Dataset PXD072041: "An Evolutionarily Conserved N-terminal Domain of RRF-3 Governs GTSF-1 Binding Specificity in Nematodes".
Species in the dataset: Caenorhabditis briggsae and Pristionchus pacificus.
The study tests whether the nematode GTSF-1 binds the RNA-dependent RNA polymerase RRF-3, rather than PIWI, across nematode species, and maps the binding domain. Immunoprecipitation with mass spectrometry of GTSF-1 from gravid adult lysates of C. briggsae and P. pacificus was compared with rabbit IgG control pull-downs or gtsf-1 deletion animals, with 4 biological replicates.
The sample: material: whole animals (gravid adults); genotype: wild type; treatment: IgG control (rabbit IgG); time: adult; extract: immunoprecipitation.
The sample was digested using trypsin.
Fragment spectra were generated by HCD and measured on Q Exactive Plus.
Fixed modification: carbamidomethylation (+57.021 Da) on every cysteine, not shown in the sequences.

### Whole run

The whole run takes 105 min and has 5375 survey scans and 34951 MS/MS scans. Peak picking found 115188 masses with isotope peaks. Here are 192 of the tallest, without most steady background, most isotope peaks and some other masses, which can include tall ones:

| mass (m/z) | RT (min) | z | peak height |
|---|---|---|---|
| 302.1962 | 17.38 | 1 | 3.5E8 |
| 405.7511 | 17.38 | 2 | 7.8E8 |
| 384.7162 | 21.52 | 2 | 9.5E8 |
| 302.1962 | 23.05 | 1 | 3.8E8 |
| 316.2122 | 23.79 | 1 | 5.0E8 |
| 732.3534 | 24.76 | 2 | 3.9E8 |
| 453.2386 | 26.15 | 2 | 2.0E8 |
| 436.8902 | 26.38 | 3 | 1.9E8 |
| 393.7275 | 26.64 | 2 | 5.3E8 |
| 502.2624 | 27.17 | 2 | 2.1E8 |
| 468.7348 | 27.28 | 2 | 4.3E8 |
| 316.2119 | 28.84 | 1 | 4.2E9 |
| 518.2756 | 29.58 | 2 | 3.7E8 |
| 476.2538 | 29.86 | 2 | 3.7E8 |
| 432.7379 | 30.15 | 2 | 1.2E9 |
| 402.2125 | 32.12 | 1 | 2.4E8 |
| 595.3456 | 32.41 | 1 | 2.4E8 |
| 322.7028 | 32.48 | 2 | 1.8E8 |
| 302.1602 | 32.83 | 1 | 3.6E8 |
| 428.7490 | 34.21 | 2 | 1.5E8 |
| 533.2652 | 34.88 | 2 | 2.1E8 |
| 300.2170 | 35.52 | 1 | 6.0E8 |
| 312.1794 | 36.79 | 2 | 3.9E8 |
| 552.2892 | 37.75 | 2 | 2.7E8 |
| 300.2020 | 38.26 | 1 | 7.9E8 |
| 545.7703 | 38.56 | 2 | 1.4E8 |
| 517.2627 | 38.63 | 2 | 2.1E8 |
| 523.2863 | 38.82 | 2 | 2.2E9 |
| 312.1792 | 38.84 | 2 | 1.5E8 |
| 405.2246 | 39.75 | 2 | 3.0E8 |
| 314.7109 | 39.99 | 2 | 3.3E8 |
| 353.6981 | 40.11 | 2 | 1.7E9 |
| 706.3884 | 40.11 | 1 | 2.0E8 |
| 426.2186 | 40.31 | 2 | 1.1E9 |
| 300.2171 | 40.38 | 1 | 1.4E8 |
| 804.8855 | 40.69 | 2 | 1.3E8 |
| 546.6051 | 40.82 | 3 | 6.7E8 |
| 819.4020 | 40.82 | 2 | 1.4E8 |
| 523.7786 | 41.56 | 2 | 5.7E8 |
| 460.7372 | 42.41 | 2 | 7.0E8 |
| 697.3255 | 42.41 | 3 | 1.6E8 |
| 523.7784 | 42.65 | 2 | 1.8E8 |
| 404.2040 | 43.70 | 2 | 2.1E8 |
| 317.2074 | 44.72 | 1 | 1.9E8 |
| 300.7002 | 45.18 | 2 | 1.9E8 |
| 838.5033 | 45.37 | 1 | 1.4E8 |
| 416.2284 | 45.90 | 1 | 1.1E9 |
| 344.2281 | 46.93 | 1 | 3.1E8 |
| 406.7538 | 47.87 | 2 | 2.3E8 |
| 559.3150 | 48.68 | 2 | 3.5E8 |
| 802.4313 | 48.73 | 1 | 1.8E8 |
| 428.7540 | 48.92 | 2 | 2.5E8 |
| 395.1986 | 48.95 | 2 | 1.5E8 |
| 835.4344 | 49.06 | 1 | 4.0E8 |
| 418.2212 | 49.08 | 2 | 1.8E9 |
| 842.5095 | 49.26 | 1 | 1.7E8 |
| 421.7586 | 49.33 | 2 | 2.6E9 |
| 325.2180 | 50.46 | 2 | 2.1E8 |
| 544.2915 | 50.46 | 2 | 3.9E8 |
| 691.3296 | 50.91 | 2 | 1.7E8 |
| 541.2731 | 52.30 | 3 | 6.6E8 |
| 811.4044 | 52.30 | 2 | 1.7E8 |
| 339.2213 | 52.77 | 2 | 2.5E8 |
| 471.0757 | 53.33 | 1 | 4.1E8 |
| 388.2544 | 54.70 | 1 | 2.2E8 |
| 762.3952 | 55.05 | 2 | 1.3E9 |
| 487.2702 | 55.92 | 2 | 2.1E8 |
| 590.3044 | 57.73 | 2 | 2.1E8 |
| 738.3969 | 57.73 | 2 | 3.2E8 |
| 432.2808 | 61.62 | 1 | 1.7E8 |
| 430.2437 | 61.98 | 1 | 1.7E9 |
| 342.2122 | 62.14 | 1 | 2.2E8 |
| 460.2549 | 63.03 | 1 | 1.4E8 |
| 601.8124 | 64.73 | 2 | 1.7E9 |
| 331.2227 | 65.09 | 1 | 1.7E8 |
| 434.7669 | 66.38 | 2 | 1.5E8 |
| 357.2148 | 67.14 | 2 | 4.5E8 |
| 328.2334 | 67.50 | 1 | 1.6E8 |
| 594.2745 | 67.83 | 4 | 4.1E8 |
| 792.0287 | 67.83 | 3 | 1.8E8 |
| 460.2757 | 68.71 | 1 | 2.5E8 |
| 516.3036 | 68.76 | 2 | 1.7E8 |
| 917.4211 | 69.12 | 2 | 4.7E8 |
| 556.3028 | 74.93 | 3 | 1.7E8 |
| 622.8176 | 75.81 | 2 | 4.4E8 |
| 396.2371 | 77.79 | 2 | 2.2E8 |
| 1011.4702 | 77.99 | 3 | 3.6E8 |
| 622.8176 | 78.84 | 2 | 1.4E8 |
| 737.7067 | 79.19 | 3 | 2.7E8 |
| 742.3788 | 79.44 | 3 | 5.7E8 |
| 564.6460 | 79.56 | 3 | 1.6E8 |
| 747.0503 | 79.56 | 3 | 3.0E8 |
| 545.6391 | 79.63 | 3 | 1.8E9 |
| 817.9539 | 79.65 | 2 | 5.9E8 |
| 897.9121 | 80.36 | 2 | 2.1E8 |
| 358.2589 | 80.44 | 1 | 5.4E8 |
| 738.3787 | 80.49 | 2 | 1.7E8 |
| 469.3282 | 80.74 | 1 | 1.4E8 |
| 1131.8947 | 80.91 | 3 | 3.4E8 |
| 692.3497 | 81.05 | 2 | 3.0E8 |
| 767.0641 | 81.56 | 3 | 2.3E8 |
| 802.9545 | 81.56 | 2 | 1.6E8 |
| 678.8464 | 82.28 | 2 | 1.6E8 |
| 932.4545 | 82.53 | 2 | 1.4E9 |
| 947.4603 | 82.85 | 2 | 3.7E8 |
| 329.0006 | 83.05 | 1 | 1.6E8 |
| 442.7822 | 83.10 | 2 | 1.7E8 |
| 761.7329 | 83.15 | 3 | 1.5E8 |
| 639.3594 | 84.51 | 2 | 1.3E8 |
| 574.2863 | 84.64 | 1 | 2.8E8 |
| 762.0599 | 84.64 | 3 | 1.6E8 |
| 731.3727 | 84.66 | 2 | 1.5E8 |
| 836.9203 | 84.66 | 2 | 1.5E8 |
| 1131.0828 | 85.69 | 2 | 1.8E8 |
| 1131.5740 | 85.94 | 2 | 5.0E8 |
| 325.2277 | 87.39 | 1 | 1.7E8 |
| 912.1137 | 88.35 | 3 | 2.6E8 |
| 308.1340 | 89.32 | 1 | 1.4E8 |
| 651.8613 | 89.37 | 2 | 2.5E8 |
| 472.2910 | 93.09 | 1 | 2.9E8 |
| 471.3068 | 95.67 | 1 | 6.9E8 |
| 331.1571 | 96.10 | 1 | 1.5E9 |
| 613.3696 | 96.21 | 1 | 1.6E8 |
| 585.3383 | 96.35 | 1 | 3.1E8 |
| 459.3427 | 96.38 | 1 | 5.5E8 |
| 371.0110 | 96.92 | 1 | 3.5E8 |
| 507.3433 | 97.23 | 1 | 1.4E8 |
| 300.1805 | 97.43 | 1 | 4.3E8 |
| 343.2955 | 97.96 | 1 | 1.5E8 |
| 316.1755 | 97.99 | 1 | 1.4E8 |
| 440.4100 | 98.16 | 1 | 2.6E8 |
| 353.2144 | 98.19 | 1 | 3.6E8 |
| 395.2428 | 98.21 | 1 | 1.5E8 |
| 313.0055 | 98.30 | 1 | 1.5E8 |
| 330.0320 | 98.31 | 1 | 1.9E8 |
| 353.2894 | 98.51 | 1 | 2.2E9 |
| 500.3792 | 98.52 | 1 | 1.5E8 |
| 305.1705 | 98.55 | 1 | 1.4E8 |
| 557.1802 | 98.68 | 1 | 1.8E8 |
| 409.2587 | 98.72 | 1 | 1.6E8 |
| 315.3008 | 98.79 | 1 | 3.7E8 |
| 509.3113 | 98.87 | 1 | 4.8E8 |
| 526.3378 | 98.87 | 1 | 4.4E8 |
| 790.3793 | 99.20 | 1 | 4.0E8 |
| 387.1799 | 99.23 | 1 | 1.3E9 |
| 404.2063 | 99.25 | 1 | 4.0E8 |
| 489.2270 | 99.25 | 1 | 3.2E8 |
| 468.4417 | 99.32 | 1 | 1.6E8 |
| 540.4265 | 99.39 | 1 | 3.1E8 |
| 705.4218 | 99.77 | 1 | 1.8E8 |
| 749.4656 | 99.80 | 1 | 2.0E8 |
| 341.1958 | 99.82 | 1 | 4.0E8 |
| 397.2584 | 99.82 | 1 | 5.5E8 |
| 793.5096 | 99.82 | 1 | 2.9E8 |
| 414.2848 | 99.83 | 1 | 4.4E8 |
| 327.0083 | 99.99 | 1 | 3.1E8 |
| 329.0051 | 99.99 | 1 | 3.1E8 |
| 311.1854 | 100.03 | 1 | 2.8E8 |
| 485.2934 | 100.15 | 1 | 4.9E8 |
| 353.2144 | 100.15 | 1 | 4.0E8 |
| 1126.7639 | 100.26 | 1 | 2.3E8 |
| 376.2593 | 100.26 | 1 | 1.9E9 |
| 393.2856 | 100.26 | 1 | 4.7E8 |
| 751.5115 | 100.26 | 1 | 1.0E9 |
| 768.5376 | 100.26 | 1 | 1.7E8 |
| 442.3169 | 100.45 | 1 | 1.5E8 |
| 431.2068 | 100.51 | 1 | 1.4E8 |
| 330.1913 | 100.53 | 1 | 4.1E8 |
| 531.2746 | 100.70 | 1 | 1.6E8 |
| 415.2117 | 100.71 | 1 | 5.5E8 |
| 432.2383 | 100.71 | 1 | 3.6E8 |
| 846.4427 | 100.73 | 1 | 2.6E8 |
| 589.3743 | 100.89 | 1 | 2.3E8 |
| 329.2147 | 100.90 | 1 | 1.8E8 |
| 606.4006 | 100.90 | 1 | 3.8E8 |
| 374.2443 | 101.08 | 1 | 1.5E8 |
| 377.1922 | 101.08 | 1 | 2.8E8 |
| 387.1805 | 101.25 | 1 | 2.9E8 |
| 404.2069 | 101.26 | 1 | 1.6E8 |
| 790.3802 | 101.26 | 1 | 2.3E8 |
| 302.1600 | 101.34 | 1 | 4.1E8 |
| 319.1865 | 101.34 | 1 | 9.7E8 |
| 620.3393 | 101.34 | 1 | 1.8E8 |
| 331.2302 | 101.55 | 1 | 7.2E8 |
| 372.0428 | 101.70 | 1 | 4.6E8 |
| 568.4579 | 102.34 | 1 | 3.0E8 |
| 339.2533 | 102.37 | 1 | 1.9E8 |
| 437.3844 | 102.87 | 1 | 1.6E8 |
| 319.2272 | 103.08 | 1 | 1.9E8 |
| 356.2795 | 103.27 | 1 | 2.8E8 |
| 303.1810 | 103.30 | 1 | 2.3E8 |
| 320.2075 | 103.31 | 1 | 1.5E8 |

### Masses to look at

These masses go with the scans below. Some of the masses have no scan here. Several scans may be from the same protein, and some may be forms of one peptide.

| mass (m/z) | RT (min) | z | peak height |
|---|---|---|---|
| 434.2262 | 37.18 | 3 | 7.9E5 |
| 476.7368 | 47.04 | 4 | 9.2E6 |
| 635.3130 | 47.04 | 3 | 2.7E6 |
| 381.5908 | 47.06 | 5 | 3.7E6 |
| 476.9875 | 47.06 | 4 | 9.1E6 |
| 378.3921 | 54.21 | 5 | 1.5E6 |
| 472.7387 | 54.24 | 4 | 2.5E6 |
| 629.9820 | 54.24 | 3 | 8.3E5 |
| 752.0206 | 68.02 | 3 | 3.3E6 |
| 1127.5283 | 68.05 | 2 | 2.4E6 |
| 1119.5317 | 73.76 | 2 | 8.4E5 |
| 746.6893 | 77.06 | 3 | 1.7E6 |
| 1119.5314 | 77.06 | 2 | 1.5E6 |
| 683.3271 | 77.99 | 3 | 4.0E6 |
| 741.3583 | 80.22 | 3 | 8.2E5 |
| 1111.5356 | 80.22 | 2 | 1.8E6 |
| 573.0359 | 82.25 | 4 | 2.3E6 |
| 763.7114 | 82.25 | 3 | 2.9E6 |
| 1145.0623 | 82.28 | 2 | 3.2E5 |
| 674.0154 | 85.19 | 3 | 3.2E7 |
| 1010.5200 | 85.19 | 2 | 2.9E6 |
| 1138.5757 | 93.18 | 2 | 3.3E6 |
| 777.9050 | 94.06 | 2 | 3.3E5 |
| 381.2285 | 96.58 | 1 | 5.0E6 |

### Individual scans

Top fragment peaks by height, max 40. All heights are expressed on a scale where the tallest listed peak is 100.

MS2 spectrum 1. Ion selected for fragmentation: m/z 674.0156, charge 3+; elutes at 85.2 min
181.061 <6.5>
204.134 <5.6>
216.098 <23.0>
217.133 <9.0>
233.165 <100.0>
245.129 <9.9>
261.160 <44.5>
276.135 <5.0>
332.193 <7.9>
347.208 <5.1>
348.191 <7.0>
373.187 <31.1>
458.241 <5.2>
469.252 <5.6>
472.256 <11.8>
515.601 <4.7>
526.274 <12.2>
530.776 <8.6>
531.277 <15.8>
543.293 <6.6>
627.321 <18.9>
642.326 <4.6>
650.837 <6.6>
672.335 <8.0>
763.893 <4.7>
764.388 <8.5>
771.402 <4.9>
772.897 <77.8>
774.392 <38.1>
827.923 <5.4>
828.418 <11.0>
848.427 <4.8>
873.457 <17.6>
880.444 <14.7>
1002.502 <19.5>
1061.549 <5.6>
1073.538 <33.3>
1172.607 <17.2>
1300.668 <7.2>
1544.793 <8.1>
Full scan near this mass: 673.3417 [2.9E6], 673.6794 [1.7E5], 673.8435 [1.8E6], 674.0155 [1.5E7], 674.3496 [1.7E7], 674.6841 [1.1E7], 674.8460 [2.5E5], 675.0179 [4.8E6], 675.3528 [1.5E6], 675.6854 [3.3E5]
What each peak is:
204.134 y2
216.098 internal SQ
217.133 internal PF-CO
233.165 a2
245.129 internal PF
261.160 b2
276.135 internal FQ
332.193 y3
348.191 b3
373.187 internal QPF
458.241 b4-H2O
469.252 y4
472.256 internal PFQV
526.274 y5
543.293 internal PFQVA
627.321 y6
642.326 y12-NH3(2+)
650.837 y12(2+)
672.335 internal PFQVAE
763.893 y14-H2O(2+)
764.388 y14-NH3(2+)
772.897 y14(2+)
774.392 y7
827.923 y15-H2O(2+)
828.418 y15-NH3(2+)
848.427 b7
873.457 y8
880.444 y16(2+)
1002.502 y9
1073.538 y10
1172.607 y11
1300.668 y12
1544.793 y14
Potential peptides:
1. FLSQPFQVAEVFTGHQGK (0.99)

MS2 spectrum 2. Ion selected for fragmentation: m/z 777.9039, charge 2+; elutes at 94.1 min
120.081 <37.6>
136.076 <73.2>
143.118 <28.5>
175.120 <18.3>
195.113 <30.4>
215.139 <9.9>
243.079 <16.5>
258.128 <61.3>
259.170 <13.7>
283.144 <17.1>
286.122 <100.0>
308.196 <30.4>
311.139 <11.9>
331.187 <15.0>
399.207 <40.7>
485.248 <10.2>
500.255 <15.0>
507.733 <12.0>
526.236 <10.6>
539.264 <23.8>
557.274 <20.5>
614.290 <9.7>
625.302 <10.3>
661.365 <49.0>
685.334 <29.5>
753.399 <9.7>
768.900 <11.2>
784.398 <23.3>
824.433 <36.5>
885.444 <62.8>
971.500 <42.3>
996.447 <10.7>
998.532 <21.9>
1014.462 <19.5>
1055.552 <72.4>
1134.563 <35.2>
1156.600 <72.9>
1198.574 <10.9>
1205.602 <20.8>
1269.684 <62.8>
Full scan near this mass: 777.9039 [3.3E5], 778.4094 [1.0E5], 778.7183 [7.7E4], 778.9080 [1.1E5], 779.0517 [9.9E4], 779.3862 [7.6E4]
What each peak is:
120.081 immonium F
136.076 immonium Y
175.120 y1
215.139 internal LT
258.128 a2
283.144 internal YF-CO
286.122 b2
311.139 internal YF
399.207 b3
485.248 y3
500.255 b4
539.264 b5-H2O
557.274 b5
614.290 y4
685.334 y5
753.399 b7-H2O
768.900 p-H2O(2+)
784.398 y6
885.444 y7
998.532 y8
1055.552 y9
1156.600 y10
1269.684 y11
Potential peptides:
1. [Delta:H(2)C(2)]-VCLTGLTVAEYFR (0.90)

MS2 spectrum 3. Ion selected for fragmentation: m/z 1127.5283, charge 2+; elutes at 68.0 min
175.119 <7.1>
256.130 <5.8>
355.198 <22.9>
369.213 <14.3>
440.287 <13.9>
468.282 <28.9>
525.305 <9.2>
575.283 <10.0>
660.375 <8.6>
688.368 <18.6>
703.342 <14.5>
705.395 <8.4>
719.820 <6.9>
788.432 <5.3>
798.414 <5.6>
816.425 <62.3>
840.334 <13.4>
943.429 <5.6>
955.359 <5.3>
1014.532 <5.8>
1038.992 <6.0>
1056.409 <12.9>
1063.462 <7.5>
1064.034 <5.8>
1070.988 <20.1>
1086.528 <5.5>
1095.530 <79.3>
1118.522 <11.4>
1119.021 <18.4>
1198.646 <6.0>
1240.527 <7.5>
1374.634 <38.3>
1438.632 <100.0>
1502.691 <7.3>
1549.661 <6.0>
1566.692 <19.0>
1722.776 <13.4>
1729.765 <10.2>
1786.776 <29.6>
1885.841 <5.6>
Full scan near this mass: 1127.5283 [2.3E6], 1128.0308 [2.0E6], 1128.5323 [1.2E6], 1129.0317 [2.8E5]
What each peak is:
175.119 y1
256.130 internal PSA
355.198 internal PSAV
369.213 b4
440.287 a5
468.282 b5
525.305 b6
575.283 internal PSAVGY
660.375 a7
688.368 b7
719.820 y13(2+)
788.432 a8
798.414 b8-H2O
816.425 b8
840.334 y7
943.429 y17(2+)
955.359 y8
1014.532 b10
1038.992 y20-CH4SO(2+)
1056.409 y9
1070.988 y20(2+)
1095.530 p-CH4SO(2+)
1118.522 p-H2O(2+)
1119.021 p-NH3(2+)
1198.646 b12
1240.527 y11
1374.634 y13-CH4SO
1438.632 y13
1502.691 y14-CH4SO
1549.661 y14-NH3
1566.692 y14
1722.776 y16-CH4SO
1729.765 y15
1786.776 y16
1885.841 y17
Potential peptides:
1. IPSAVGYQPTLATDM[Oxidation]GGM[Oxidation]QER (0.99)

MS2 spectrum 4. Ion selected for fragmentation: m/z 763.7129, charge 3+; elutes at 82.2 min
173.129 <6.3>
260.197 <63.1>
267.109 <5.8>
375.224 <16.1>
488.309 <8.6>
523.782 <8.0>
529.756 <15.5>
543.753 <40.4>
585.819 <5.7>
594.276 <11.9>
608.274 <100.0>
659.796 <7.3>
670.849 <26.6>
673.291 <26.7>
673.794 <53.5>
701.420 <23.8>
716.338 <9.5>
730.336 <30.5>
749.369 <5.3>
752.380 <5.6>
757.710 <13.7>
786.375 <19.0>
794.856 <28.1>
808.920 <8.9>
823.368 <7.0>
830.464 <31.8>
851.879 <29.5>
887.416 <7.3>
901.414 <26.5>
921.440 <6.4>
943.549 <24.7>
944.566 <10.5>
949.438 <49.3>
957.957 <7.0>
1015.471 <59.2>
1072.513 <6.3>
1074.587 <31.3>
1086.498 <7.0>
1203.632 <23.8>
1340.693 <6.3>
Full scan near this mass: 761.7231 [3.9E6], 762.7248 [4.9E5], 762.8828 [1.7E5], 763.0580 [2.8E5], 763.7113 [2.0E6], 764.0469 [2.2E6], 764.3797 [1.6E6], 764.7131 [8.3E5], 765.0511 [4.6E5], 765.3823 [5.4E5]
What each peak is:
260.197 y2
267.109 internal HE
375.224 y3
488.309 y4
543.753 b9(2+)
608.274 b10(2+)
670.849 y12(2+)
673.291 b6
673.794 b11(2+)
701.420 y7
730.336 b12(2+)
752.380 y13(2+)
757.710 p-H2O(3+)
786.375 b7
794.856 b13(2+)
808.920 y14(2+)
823.368 b14(2+)
830.464 y8
851.879 b15(2+)
901.414 b16(2+)
921.440 a8
943.549 y9
949.438 b8
957.957 b17(2+)
1015.471 b18(2+)
1074.587 y10
1086.498 b9
1203.632 y11
1340.693 y12
Potential peptides:
1. TREGNDLYHEMIEGGVIDLK (0.99)

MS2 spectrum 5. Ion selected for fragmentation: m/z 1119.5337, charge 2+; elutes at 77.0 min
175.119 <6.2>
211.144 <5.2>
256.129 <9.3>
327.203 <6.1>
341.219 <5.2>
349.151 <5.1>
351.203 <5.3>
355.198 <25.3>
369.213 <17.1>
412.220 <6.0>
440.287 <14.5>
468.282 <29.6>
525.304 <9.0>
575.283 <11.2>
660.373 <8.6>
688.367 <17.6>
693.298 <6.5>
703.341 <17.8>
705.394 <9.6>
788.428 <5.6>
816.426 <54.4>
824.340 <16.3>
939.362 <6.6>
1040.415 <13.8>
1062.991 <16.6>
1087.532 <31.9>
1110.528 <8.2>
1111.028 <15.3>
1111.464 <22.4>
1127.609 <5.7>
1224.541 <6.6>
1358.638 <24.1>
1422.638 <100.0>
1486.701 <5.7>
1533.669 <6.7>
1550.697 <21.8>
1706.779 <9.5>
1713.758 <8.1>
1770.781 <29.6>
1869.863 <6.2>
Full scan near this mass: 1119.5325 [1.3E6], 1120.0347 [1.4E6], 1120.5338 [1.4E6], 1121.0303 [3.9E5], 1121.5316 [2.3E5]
Compared with scan 3, this peptide measures about 15.99 Da lighter. The peaks in common include scan 3's b4, b5, b6, b7, b8 and y1. Moved by the same mass: scan 3's y7 to 824.340, y8 to 939.362, y9 to 1040.415, y11 to 1224.541, y13 to 1422.638.
What each peak is:
175.119 y1
211.144 b2
256.129 internal PSA
341.219 a4
349.151 internal GYQ
351.203 b4-H2O
355.198 internal PSAV
369.213 b4
412.220 internal PSAVG
440.287 a5
468.282 b5
525.304 b6
575.283 internal PSAVGY
660.373 a7
688.367 b7
693.298 y6
788.428 a8
816.426 b8
824.340 y7
939.362 y8
1040.415 y9
1062.991 y20(2+)
1087.532 p-CH4SO(2+)
1110.528 p-H2O(2+)
1111.028 p-NH3(2+)
1127.609 b11
1224.541 y11
1358.638 y13-CH4SO
1422.638 y13
1486.701 y14-CH4SO
1533.669 y14-NH3
1550.697 y14
1706.779 y16-CH4SO
1713.758 y15
1770.781 y16
1869.863 y17
Potential peptides:
1. IPSAVGYQPTLATDMGGM[Oxidation]QER (0.95)

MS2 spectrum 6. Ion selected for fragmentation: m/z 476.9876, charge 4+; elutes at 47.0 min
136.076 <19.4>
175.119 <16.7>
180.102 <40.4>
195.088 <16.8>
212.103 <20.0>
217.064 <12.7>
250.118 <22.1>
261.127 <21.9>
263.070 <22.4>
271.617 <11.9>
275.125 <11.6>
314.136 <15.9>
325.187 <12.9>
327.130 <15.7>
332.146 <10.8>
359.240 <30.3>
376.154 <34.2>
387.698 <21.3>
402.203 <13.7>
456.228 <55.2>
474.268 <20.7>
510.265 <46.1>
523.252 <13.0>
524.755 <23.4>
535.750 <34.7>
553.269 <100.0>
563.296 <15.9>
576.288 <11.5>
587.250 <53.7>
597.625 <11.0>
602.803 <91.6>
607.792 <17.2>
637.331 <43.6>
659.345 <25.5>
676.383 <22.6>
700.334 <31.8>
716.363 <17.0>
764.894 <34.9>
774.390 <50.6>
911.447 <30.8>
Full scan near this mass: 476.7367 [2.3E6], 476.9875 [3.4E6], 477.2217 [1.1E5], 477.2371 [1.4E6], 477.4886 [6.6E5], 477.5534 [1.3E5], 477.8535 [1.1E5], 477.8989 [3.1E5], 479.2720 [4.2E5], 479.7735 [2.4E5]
What each peak is:
136.076 immonium Y
175.119 y1
195.088 internal GH
212.103 internal PN
261.127 b2
263.070 internal M[Oxidation]D
275.125 internal HH
325.187 internal PNI
327.130 internal DPN
332.146 internal GHH
359.240 y3
376.154 b3
387.698 y6(2+)
402.203 y10(3+)
456.228 y7(2+)
474.268 y4
510.265 y13(3+)
523.252 b5-CH4SO
524.755 y8(2+)
553.269 y9(2+)
587.250 b5
602.803 y10(2+)
637.331 y5
659.345 y11(2+)
700.334 b6
716.363 y12(2+)
764.894 y13(2+)
774.390 y6
911.447 y7
Potential peptides:
1. IM[Oxidation]DPNIVGHHHYDIAR selected as M+1 (0.99)

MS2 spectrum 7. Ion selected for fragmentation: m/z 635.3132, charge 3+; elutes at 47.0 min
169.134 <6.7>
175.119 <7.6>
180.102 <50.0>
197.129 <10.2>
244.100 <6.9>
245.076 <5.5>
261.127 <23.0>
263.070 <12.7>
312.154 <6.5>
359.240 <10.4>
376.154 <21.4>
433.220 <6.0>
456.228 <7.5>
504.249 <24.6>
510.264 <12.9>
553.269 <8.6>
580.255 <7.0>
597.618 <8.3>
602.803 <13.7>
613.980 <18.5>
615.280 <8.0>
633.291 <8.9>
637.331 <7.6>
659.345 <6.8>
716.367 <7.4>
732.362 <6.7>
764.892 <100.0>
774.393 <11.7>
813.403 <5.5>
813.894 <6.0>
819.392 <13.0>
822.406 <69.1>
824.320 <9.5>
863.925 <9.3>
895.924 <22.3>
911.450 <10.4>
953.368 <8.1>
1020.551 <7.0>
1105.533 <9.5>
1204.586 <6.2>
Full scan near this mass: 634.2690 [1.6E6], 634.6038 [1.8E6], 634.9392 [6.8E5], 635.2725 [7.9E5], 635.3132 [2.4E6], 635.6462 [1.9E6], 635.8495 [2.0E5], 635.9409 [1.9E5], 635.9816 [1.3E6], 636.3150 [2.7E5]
What each peak is:
175.119 y1
197.129 b2-CH4SO
261.127 b2
263.070 internal M[Oxidation]D
312.154 b3-CH4SO
359.240 y3
376.154 b3
456.228 y7(2+)
510.264 y13(3+)
553.269 y9(2+)
597.618 y15(3+)
602.803 y10(2+)
613.980 p-CH4SO(3+)
637.331 y5
659.345 y11(2+)
716.367 y12(2+)
764.892 y13(2+)
774.393 y6
813.403 y14-H2O(2+)
813.894 y14-NH3(2+)
822.406 y14(2+)
863.925 y15-CH4SO(2+)
895.924 y15(2+)
911.450 y7
1105.533 y9
Potential peptides:
1. IM[Oxidation]DPNIVGHHHYDIAR (0.99)
Further peaks fit a co-eluting peptide: RFEM[Oxidation]EDEESVEPMEK/3 at m/z 634.27, with b3 433.220, y4 504.249, b4 580.255, y5 633.291, y6 732.362, y7 819.392, b6 824.320, b7 953.368

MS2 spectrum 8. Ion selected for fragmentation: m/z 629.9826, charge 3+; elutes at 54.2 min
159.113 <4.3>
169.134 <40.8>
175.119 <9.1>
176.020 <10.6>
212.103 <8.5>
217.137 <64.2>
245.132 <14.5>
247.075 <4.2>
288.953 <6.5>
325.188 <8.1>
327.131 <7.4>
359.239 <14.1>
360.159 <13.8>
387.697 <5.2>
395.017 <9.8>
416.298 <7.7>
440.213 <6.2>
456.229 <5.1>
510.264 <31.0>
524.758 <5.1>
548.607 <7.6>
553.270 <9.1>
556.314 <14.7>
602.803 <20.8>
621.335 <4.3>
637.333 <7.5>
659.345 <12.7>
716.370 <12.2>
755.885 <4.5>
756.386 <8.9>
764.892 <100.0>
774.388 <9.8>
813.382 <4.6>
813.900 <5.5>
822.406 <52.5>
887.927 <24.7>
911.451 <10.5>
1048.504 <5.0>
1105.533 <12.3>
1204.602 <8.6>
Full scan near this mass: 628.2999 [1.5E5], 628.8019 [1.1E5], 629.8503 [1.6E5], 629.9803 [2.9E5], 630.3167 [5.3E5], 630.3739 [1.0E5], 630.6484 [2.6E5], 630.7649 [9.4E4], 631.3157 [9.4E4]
Compared with scan 7, this peptide measures about 15.99 Da lighter. Shared peaks include that scan's y9, y9(2+), y10(2+), y11(2+), y12(2+), y13(2+), y13(3+) and y14(2+). Moved by the same mass, divided by the ion's charge: that scan's b2 to 245.132, b3 to 360.159, y15(2+) to 887.927.
What each peak is:
175.119 y1
212.103 internal PN
217.137 a2
245.132 b2
247.075 internal MD
325.188 internal PNI
327.131 internal DPN
359.239 y3
360.159 b3
387.697 y6(2+)
440.213 internal DPNI
456.229 y7(2+)
510.264 y13(3+)
524.758 y8(2+)
548.607 y14(3+)
553.270 y9(2+)
602.803 y10(2+)
637.333 y5
659.345 y11(2+)
716.370 y12(2+)
755.885 y13-H2O(2+)
756.386 y6-H2O
764.892 y13(2+)
774.388 y6
813.382 b14-NH3(2+)
813.900 y14-NH3(2+)
822.406 y14(2+)
887.927 y15(2+)
911.451 y7
1048.504 y8
1105.533 y9
1204.602 y10
Potential peptides:
1. IMDPNIVGHHHYDIAR (0.99)

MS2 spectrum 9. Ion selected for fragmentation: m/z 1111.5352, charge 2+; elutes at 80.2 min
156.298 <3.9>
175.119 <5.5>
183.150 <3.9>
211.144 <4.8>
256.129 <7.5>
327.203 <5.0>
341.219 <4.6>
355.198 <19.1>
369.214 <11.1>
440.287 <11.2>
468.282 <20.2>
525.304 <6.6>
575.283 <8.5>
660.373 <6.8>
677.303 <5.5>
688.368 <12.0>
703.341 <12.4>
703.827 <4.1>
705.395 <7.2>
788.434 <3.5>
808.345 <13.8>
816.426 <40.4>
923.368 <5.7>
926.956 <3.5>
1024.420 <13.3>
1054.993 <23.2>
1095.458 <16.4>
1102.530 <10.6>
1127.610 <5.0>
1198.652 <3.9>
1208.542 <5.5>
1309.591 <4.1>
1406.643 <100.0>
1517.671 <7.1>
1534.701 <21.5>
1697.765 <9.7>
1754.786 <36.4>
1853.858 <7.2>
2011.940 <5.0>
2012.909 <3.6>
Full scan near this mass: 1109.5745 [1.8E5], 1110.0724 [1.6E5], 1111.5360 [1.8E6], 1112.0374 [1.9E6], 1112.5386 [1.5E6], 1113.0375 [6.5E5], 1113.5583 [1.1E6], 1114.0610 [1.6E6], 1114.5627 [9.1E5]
Compared with scan 5, this peptide measures about 16.00 Da lighter. Recurring here: that scan's b2, b4, b5, b6, b7, b8, b11 and y1. Shifted by that mass: that scan's y6 to 677.303, y7 to 808.345, y8 to 923.368, y9 to 1024.420, y11 to 1208.542.
What each peak is:
175.119 y1
183.150 a2
211.144 b2
256.129 internal PSA
341.219 a4
355.198 internal PSAV
369.214 b4
440.287 a5
468.282 b5
525.304 b6
575.283 internal PSAVGY
660.373 a7
677.303 y6
688.368 b7
703.827 y13(2+)
788.434 a8
808.345 y7
816.426 b8
923.368 y8
1024.420 y9
1054.993 y20(2+)
1095.458 y10
1102.530 p-H2O(2+)
1127.610 b11
1198.652 b12
1208.542 y11
1309.591 y12
1406.643 y13
1517.671 y14-NH3
1534.701 y14
1697.765 y15
1754.786 y16
1853.858 y17
2011.940 y19
Potential peptides:
1. IPSAVGYQPTLATDMGGMQER (0.99)

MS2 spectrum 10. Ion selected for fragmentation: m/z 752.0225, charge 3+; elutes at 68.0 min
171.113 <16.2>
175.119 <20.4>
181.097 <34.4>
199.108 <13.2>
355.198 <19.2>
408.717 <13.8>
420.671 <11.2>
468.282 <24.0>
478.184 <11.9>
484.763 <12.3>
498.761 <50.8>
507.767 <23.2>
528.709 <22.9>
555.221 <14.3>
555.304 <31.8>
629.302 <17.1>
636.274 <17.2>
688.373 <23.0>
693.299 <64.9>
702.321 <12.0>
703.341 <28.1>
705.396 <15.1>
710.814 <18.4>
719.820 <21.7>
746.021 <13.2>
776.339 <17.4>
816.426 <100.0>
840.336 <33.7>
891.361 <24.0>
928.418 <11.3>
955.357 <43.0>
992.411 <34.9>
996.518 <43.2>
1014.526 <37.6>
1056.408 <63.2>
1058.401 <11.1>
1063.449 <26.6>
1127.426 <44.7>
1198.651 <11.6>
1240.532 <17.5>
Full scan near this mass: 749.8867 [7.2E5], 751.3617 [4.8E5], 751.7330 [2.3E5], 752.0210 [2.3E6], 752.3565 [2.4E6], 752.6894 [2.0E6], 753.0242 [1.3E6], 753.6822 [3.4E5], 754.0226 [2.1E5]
The same neutral mass as scan 3, in a different charge state and at about the same time. Shared peaks include scan 3's b10, b12, y1, y7, y8, y9, y11 and y13(2+).
What each peak is:
171.113 internal AV
175.119 y1
181.097 internal PT-H2O
199.108 internal PT
355.198 internal PSAV
420.671 y7(2+)
468.282 b5
478.184 y8(2+)
528.709 y9(2+)
555.221 y10-H2O(2+)
629.302 y6-CH4SO
636.274 y5
688.373 b7
693.299 y6
710.814 y13-H2O(2+)
719.820 y13(2+)
746.021 p-H2O(3+)
776.339 y7-CH4SO
816.426 b8
840.336 y7
891.361 y8-CH4SO
955.357 y8
992.411 y9-CH4SO
996.518 b10-H2O
1014.526 b10
1056.408 y9
1063.449 y10-CH4SO
1198.651 b12
1240.532 y11
Potential peptides:
1. IPSAVGYQPTLATDM[Oxidation]GGM[Oxidation]QER (0.95)

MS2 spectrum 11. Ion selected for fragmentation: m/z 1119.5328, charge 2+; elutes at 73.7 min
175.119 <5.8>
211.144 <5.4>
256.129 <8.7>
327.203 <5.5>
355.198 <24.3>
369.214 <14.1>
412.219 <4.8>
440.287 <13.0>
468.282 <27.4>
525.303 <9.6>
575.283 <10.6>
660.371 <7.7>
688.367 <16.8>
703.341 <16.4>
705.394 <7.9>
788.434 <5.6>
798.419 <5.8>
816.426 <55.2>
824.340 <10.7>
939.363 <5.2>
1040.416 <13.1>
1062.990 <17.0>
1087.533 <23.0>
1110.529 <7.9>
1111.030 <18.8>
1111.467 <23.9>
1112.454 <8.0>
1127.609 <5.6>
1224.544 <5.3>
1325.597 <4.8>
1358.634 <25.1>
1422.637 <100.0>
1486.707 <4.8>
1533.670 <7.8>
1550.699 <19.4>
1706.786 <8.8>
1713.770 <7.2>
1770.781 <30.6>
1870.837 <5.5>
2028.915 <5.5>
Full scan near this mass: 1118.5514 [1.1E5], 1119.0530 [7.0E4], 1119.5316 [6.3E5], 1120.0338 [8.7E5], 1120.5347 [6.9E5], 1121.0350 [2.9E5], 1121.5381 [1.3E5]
What each peak is:
175.119 y1
211.144 b2
256.129 internal PSA
355.198 internal PSAV
369.214 b4
412.219 internal PSAVG
440.287 a5
468.282 b5
525.303 b6
575.283 internal PSAVGY
660.371 a7
688.367 b7
788.434 a8
798.419 b8-H2O
816.426 b8
824.340 y7
939.363 y8
1040.416 y9
1062.990 y20(2+)
1087.533 p-CH4SO(2+)
1110.529 p-H2O(2+)
1111.030 p-H2O(2+) M+1
1127.609 b11
1224.544 y11
1325.597 y12
1358.634 y13-CH4SO
1422.637 y13
1486.707 y14-CH4SO
1533.670 y14-NH3
1550.699 y14
1706.786 y16-CH4SO
1713.770 y15
1770.781 y16
Potential peptides:
1. IPSAVGYQPTLATDMGGM[Oxidation]QER (0.50)
2. IPSAVGYQPTLATDM[Oxidation]GGMQER (0.50)
These differ only in where the modification sits.

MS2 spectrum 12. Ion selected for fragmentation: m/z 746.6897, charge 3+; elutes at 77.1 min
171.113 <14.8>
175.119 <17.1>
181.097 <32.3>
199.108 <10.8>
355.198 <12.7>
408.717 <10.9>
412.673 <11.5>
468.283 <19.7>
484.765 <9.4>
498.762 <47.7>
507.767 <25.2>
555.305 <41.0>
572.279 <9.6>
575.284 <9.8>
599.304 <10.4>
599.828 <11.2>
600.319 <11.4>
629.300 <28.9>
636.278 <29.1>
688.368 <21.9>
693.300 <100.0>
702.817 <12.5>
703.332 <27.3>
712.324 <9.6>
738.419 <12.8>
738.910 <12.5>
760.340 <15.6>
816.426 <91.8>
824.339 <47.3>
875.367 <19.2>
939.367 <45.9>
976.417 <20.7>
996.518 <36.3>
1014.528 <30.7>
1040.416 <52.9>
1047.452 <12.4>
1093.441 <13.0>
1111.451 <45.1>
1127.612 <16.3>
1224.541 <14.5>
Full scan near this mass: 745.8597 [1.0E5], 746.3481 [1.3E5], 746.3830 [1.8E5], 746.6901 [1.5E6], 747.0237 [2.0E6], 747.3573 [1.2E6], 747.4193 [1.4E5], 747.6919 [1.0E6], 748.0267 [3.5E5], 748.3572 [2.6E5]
The same neutral mass as scan 5, in a different charge state and at about the same time. Recurring here: that scan's b8, b11, y1, y6, y7, y8, y9 and y11.
What each peak is:
171.113 internal AV
175.119 y1
181.097 internal PT-H2O
199.108 internal PT
355.198 internal PSAV
412.673 y7(2+)
468.283 b5
572.279 y5-CH4SO
575.284 internal PSAVGY
599.304 internal PTLATD
629.300 y6-CH4SO
636.278 y5
688.368 b7
693.300 y6
702.817 y13-H2O(2+)
760.340 y7-CH4SO
816.426 b8
824.339 y7
875.367 y8-CH4SO
939.367 y8
976.417 y9-CH4SO
996.518 b10-H2O
1014.528 b10
1040.416 y9
1047.452 y10-CH4SO
1093.441 y10-H2O
1111.451 y10
1127.612 b11
1224.541 y11
Potential peptides:
1. IPSAVGYQPTLATDMGGM[Oxidation]QER (0.95)

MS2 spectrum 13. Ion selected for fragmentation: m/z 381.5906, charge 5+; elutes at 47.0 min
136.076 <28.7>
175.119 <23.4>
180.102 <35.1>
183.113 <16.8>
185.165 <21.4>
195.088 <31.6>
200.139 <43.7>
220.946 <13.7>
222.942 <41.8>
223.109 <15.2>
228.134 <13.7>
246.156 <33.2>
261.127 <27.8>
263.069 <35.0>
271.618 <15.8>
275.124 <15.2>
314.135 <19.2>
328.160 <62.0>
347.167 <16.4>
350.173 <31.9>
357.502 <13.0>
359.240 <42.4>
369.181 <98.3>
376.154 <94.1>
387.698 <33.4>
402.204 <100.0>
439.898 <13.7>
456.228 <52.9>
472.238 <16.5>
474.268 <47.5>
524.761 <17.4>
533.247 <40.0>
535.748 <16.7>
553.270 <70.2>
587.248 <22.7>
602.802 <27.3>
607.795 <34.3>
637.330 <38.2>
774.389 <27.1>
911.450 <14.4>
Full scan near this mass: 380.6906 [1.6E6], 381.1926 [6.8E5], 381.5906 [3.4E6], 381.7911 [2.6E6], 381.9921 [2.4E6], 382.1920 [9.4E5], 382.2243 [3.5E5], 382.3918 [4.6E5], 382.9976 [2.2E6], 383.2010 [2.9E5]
Same neutral mass as scan 7, at another charge and at about the same time. Shared peaks include that scan's y1, y3, y5, y6, y7, y7(2+), y9(2+) and y10(2+).
What each peak is:
136.076 immonium Y
175.119 y1
195.088 internal GH
200.139 internal NI-CO
228.134 internal NI
246.156 y2
261.127 b2
263.069 internal M[Oxidation]D
275.124 internal HH
350.173 y8(3+)
359.240 y3
369.181 y9(3+)
376.154 b3
387.698 y6(2+)
402.204 y10(3+)
439.898 y11(3+)
456.228 y7(2+)
474.268 y4
524.761 y8(2+)
553.270 y9(2+)
587.248 b5
602.802 y10(2+)
637.330 y5
774.389 y6
911.450 y7
Potential peptides:
1. IM[Oxidation]DPNIVGHHHYDIAR (0.99)

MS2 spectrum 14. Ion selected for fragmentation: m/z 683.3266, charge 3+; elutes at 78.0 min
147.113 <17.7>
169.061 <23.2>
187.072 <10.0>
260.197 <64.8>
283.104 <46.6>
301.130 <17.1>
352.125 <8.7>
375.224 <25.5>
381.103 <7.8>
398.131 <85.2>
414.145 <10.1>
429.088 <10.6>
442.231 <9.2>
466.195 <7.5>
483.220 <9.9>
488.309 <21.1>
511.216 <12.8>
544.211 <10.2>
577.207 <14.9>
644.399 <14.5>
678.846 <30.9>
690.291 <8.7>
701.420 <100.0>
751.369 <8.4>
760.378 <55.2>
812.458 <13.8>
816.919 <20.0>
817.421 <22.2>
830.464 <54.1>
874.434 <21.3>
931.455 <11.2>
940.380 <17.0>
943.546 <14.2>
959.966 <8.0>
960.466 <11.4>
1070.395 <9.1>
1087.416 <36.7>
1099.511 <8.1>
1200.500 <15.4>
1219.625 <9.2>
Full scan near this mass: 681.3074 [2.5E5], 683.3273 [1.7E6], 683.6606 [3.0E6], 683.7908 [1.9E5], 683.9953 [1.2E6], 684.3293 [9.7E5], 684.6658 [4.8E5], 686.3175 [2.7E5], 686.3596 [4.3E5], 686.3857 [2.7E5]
Against scan 4, the neutral mass is about 241.16 Da lighter. Recurring here: scan 4's y2, y3, y4, y7, y8 and y9.
What each peak is:
147.113 y1
169.061 b2-H2O
187.072 b2
260.197 y2
283.104 b3-H2O
301.130 internal YH
375.224 y3
398.131 b4-H2O
414.145 internal HEM[Oxidation]
488.309 y4
511.216 b5-H2O
544.211 b9-H2O(2+)
577.207 internal YHEM[Oxidation]
644.399 y6
678.846 y12(2+)
701.420 y7
751.369 y13-H2O(2+)
760.378 y13(2+)
812.458 y8-H2O
816.919 y14(2+)
817.421 y14(2+) M+1
830.464 y8
874.434 y15(2+)
931.455 y16(2+)
940.380 b8-H2O
943.546 y9
959.966 y17(2+)
960.466 y17(2+) M+1
1087.416 b9-H2O
1200.500 b10-H2O
1219.625 y11
Potential peptides:
1. EGNDLYHEM[Oxidation]IEGGVIDLK (0.99)

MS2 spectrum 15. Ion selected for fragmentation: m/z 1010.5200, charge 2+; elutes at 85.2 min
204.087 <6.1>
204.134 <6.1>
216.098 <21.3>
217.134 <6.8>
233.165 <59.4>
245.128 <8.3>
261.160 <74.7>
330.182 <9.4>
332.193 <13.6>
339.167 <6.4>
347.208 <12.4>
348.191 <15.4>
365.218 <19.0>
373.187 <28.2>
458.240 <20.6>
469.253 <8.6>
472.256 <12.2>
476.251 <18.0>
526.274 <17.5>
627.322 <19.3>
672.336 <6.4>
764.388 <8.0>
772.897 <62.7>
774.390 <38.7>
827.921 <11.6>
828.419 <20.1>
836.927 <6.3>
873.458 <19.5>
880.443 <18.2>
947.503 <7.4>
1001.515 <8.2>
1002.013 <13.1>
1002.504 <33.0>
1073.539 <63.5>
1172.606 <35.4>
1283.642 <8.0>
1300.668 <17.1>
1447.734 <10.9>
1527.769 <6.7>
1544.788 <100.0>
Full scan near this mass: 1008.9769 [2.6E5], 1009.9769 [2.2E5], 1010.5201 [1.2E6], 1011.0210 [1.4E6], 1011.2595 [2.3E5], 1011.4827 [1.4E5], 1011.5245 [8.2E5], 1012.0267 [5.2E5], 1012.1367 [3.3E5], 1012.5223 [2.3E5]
The same neutral mass as scan 1, at another charge and at about the same time. The peaks in common include that scan's y8, y9, y10, y11, y12, y14, y14(2+) and y16(2+).
What each peak is:
204.134 y2
216.098 internal SQ
217.134 internal PF-CO
233.165 a2
245.128 internal PF
261.160 b2
330.182 b3-H2O
332.193 y3
348.191 b3
373.187 internal QPF
458.240 b4-H2O
469.253 y4
472.256 internal PFQV
476.251 b4
526.274 y5
627.322 y6
672.336 internal PFQVAE
764.388 y14-NH3(2+)
772.897 y14(2+)
774.390 y7
827.921 y15-H2O(2+)
828.419 y15-NH3(2+)
836.927 y15(2+)
873.458 y8
880.443 y16(2+)
947.503 b8
1001.515 p-H2O(2+)
1002.013 p-NH3(2+)
1002.504 y9
1073.539 y10
1172.606 y11
1283.642 y12-NH3
1300.668 y12
1447.734 y13
1527.769 y14-NH3
1544.788 y14
Potential peptides:
1. FLSQPFQVAEVFTGHQGK (0.99)

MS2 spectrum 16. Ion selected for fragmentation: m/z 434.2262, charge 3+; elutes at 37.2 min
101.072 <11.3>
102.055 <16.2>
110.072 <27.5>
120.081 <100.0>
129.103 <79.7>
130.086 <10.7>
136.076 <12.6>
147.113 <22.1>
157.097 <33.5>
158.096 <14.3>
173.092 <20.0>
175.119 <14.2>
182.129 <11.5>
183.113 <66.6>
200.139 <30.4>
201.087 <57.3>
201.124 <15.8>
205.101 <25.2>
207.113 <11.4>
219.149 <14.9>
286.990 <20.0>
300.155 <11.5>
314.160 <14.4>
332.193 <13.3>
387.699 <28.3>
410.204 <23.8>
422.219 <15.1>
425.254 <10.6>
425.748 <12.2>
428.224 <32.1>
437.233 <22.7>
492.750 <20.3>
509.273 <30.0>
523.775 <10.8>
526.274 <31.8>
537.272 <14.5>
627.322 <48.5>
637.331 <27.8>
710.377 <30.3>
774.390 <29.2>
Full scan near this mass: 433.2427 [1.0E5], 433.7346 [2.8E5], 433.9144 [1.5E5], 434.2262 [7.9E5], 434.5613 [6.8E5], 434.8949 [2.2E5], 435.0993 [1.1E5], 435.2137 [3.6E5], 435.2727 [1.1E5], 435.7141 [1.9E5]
Against scan 1, the neutral mass is about 719.37 Da lighter. Recurring here: scan 1's y3, y5, y6 and y7.
What each peak is:
101.072 a1
102.055 immonium E
110.072 immonium H
120.081 immonium F
129.103 y1-H2O
130.086 y1-NH3
147.113 y1
173.092 internal AE-CO
200.139 a2
201.087 internal AE
300.155 internal VAE
314.160 y6(2+)
332.193 y3
387.699 y7(2+)
410.204 b4-H2O
428.224 p-H2O(3+)
437.233 y8(2+)
492.750 y9-H2O(2+)
509.273 b5-H2O
526.274 y5
537.272 y10(2+)
627.322 y6
774.390 y7
Potential peptides:
1. QVAEVFTGHQGK (0.99)

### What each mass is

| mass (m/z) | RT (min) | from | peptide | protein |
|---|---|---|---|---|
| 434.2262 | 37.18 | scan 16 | QVAEVFTGHQGK | ATP synthase subunit beta (A0A454Y6G0) |
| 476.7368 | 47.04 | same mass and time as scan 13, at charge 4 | IM[Oxidation]DPNIVGHHHYDIAR | ATP synthase subunit beta (A0A454Y6G0) |
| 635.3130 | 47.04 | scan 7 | IM[Oxidation]DPNIVGHHHYDIAR | ATP synthase subunit beta (A0A454Y6G0) |
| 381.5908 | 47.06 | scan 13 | IM[Oxidation]DPNIVGHHHYDIAR | ATP synthase subunit beta (A0A454Y6G0) |
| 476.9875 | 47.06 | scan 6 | IM[Oxidation]DPNIVGHHHYDIAR selected as M+1 | ATP synthase subunit beta (A0A454Y6G0) |
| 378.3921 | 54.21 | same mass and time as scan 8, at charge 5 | IMDPNIVGHHHYDIAR | ATP synthase subunit beta (A0A454Y6G0) |
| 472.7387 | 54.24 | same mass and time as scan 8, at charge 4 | IMDPNIVGHHHYDIAR | ATP synthase subunit beta (A0A454Y6G0) |
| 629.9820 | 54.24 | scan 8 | IMDPNIVGHHHYDIAR | ATP synthase subunit beta (A0A454Y6G0) |
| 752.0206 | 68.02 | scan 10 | IPSAVGYQPTLATDM[Oxidation]GGM[Oxidation]QER | ATP synthase subunit beta (A0A454Y6G0) |
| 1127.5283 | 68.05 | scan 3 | IPSAVGYQPTLATDM[Oxidation]GGM[Oxidation]QER | ATP synthase subunit beta (A0A454Y6G0) |
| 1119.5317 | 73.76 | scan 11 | IPSAVGYQPTLATDMGGM[Oxidation]QER (site uncertain) | ATP synthase subunit beta (A0A454Y6G0) |
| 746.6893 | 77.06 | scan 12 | IPSAVGYQPTLATDMGGM[Oxidation]QER | ATP synthase subunit beta (A0A454Y6G0) |
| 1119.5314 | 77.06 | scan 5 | IPSAVGYQPTLATDMGGM[Oxidation]QER | ATP synthase subunit beta (A0A454Y6G0) |
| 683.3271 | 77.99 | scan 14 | EGNDLYHEM[Oxidation]IEGGVIDLK | ATP synthase subunit beta (A0A454Y6G0) |
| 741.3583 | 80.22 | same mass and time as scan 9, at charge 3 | IPSAVGYQPTLATDMGGMQER | ATP synthase subunit beta (A0A454Y6G0) |
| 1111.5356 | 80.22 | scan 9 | IPSAVGYQPTLATDMGGMQER | ATP synthase subunit beta (A0A454Y6G0) |
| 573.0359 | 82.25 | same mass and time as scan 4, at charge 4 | TREGNDLYHEMIEGGVIDLK | ATP synthase subunit beta (A0A454Y6G0) |
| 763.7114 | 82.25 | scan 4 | TREGNDLYHEMIEGGVIDLK | ATP synthase subunit beta (A0A454Y6G0) |
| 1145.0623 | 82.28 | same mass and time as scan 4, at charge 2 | TREGNDLYHEMIEGGVIDLK | ATP synthase subunit beta (A0A454Y6G0) |
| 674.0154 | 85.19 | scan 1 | FLSQPFQVAEVFTGHQGK | ATP synthase subunit beta (A0A454Y6G0) |
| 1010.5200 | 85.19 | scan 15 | FLSQPFQVAEVFTGHQGK | ATP synthase subunit beta (A0A454Y6G0) |
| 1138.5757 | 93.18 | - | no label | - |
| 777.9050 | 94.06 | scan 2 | [Delta:H(2)C(2)]-VCLTGLTVAEYFR | ATP synthase subunit beta (A0A454Y6G0) |
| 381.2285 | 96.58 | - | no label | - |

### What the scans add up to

- Scans 1, 2, 3, 4, 5, 6, 7, 8, 9, 10, 11, 12, 13, 14, 15 and 16: 7 peptides of ATP synthase subunit beta (WBGene00272447, A0A454Y6G0, Pristionchus pacificus). These scans cover residues 249-268, 291-303, 334-354, 416-431 and 472-489 of its 537 residues.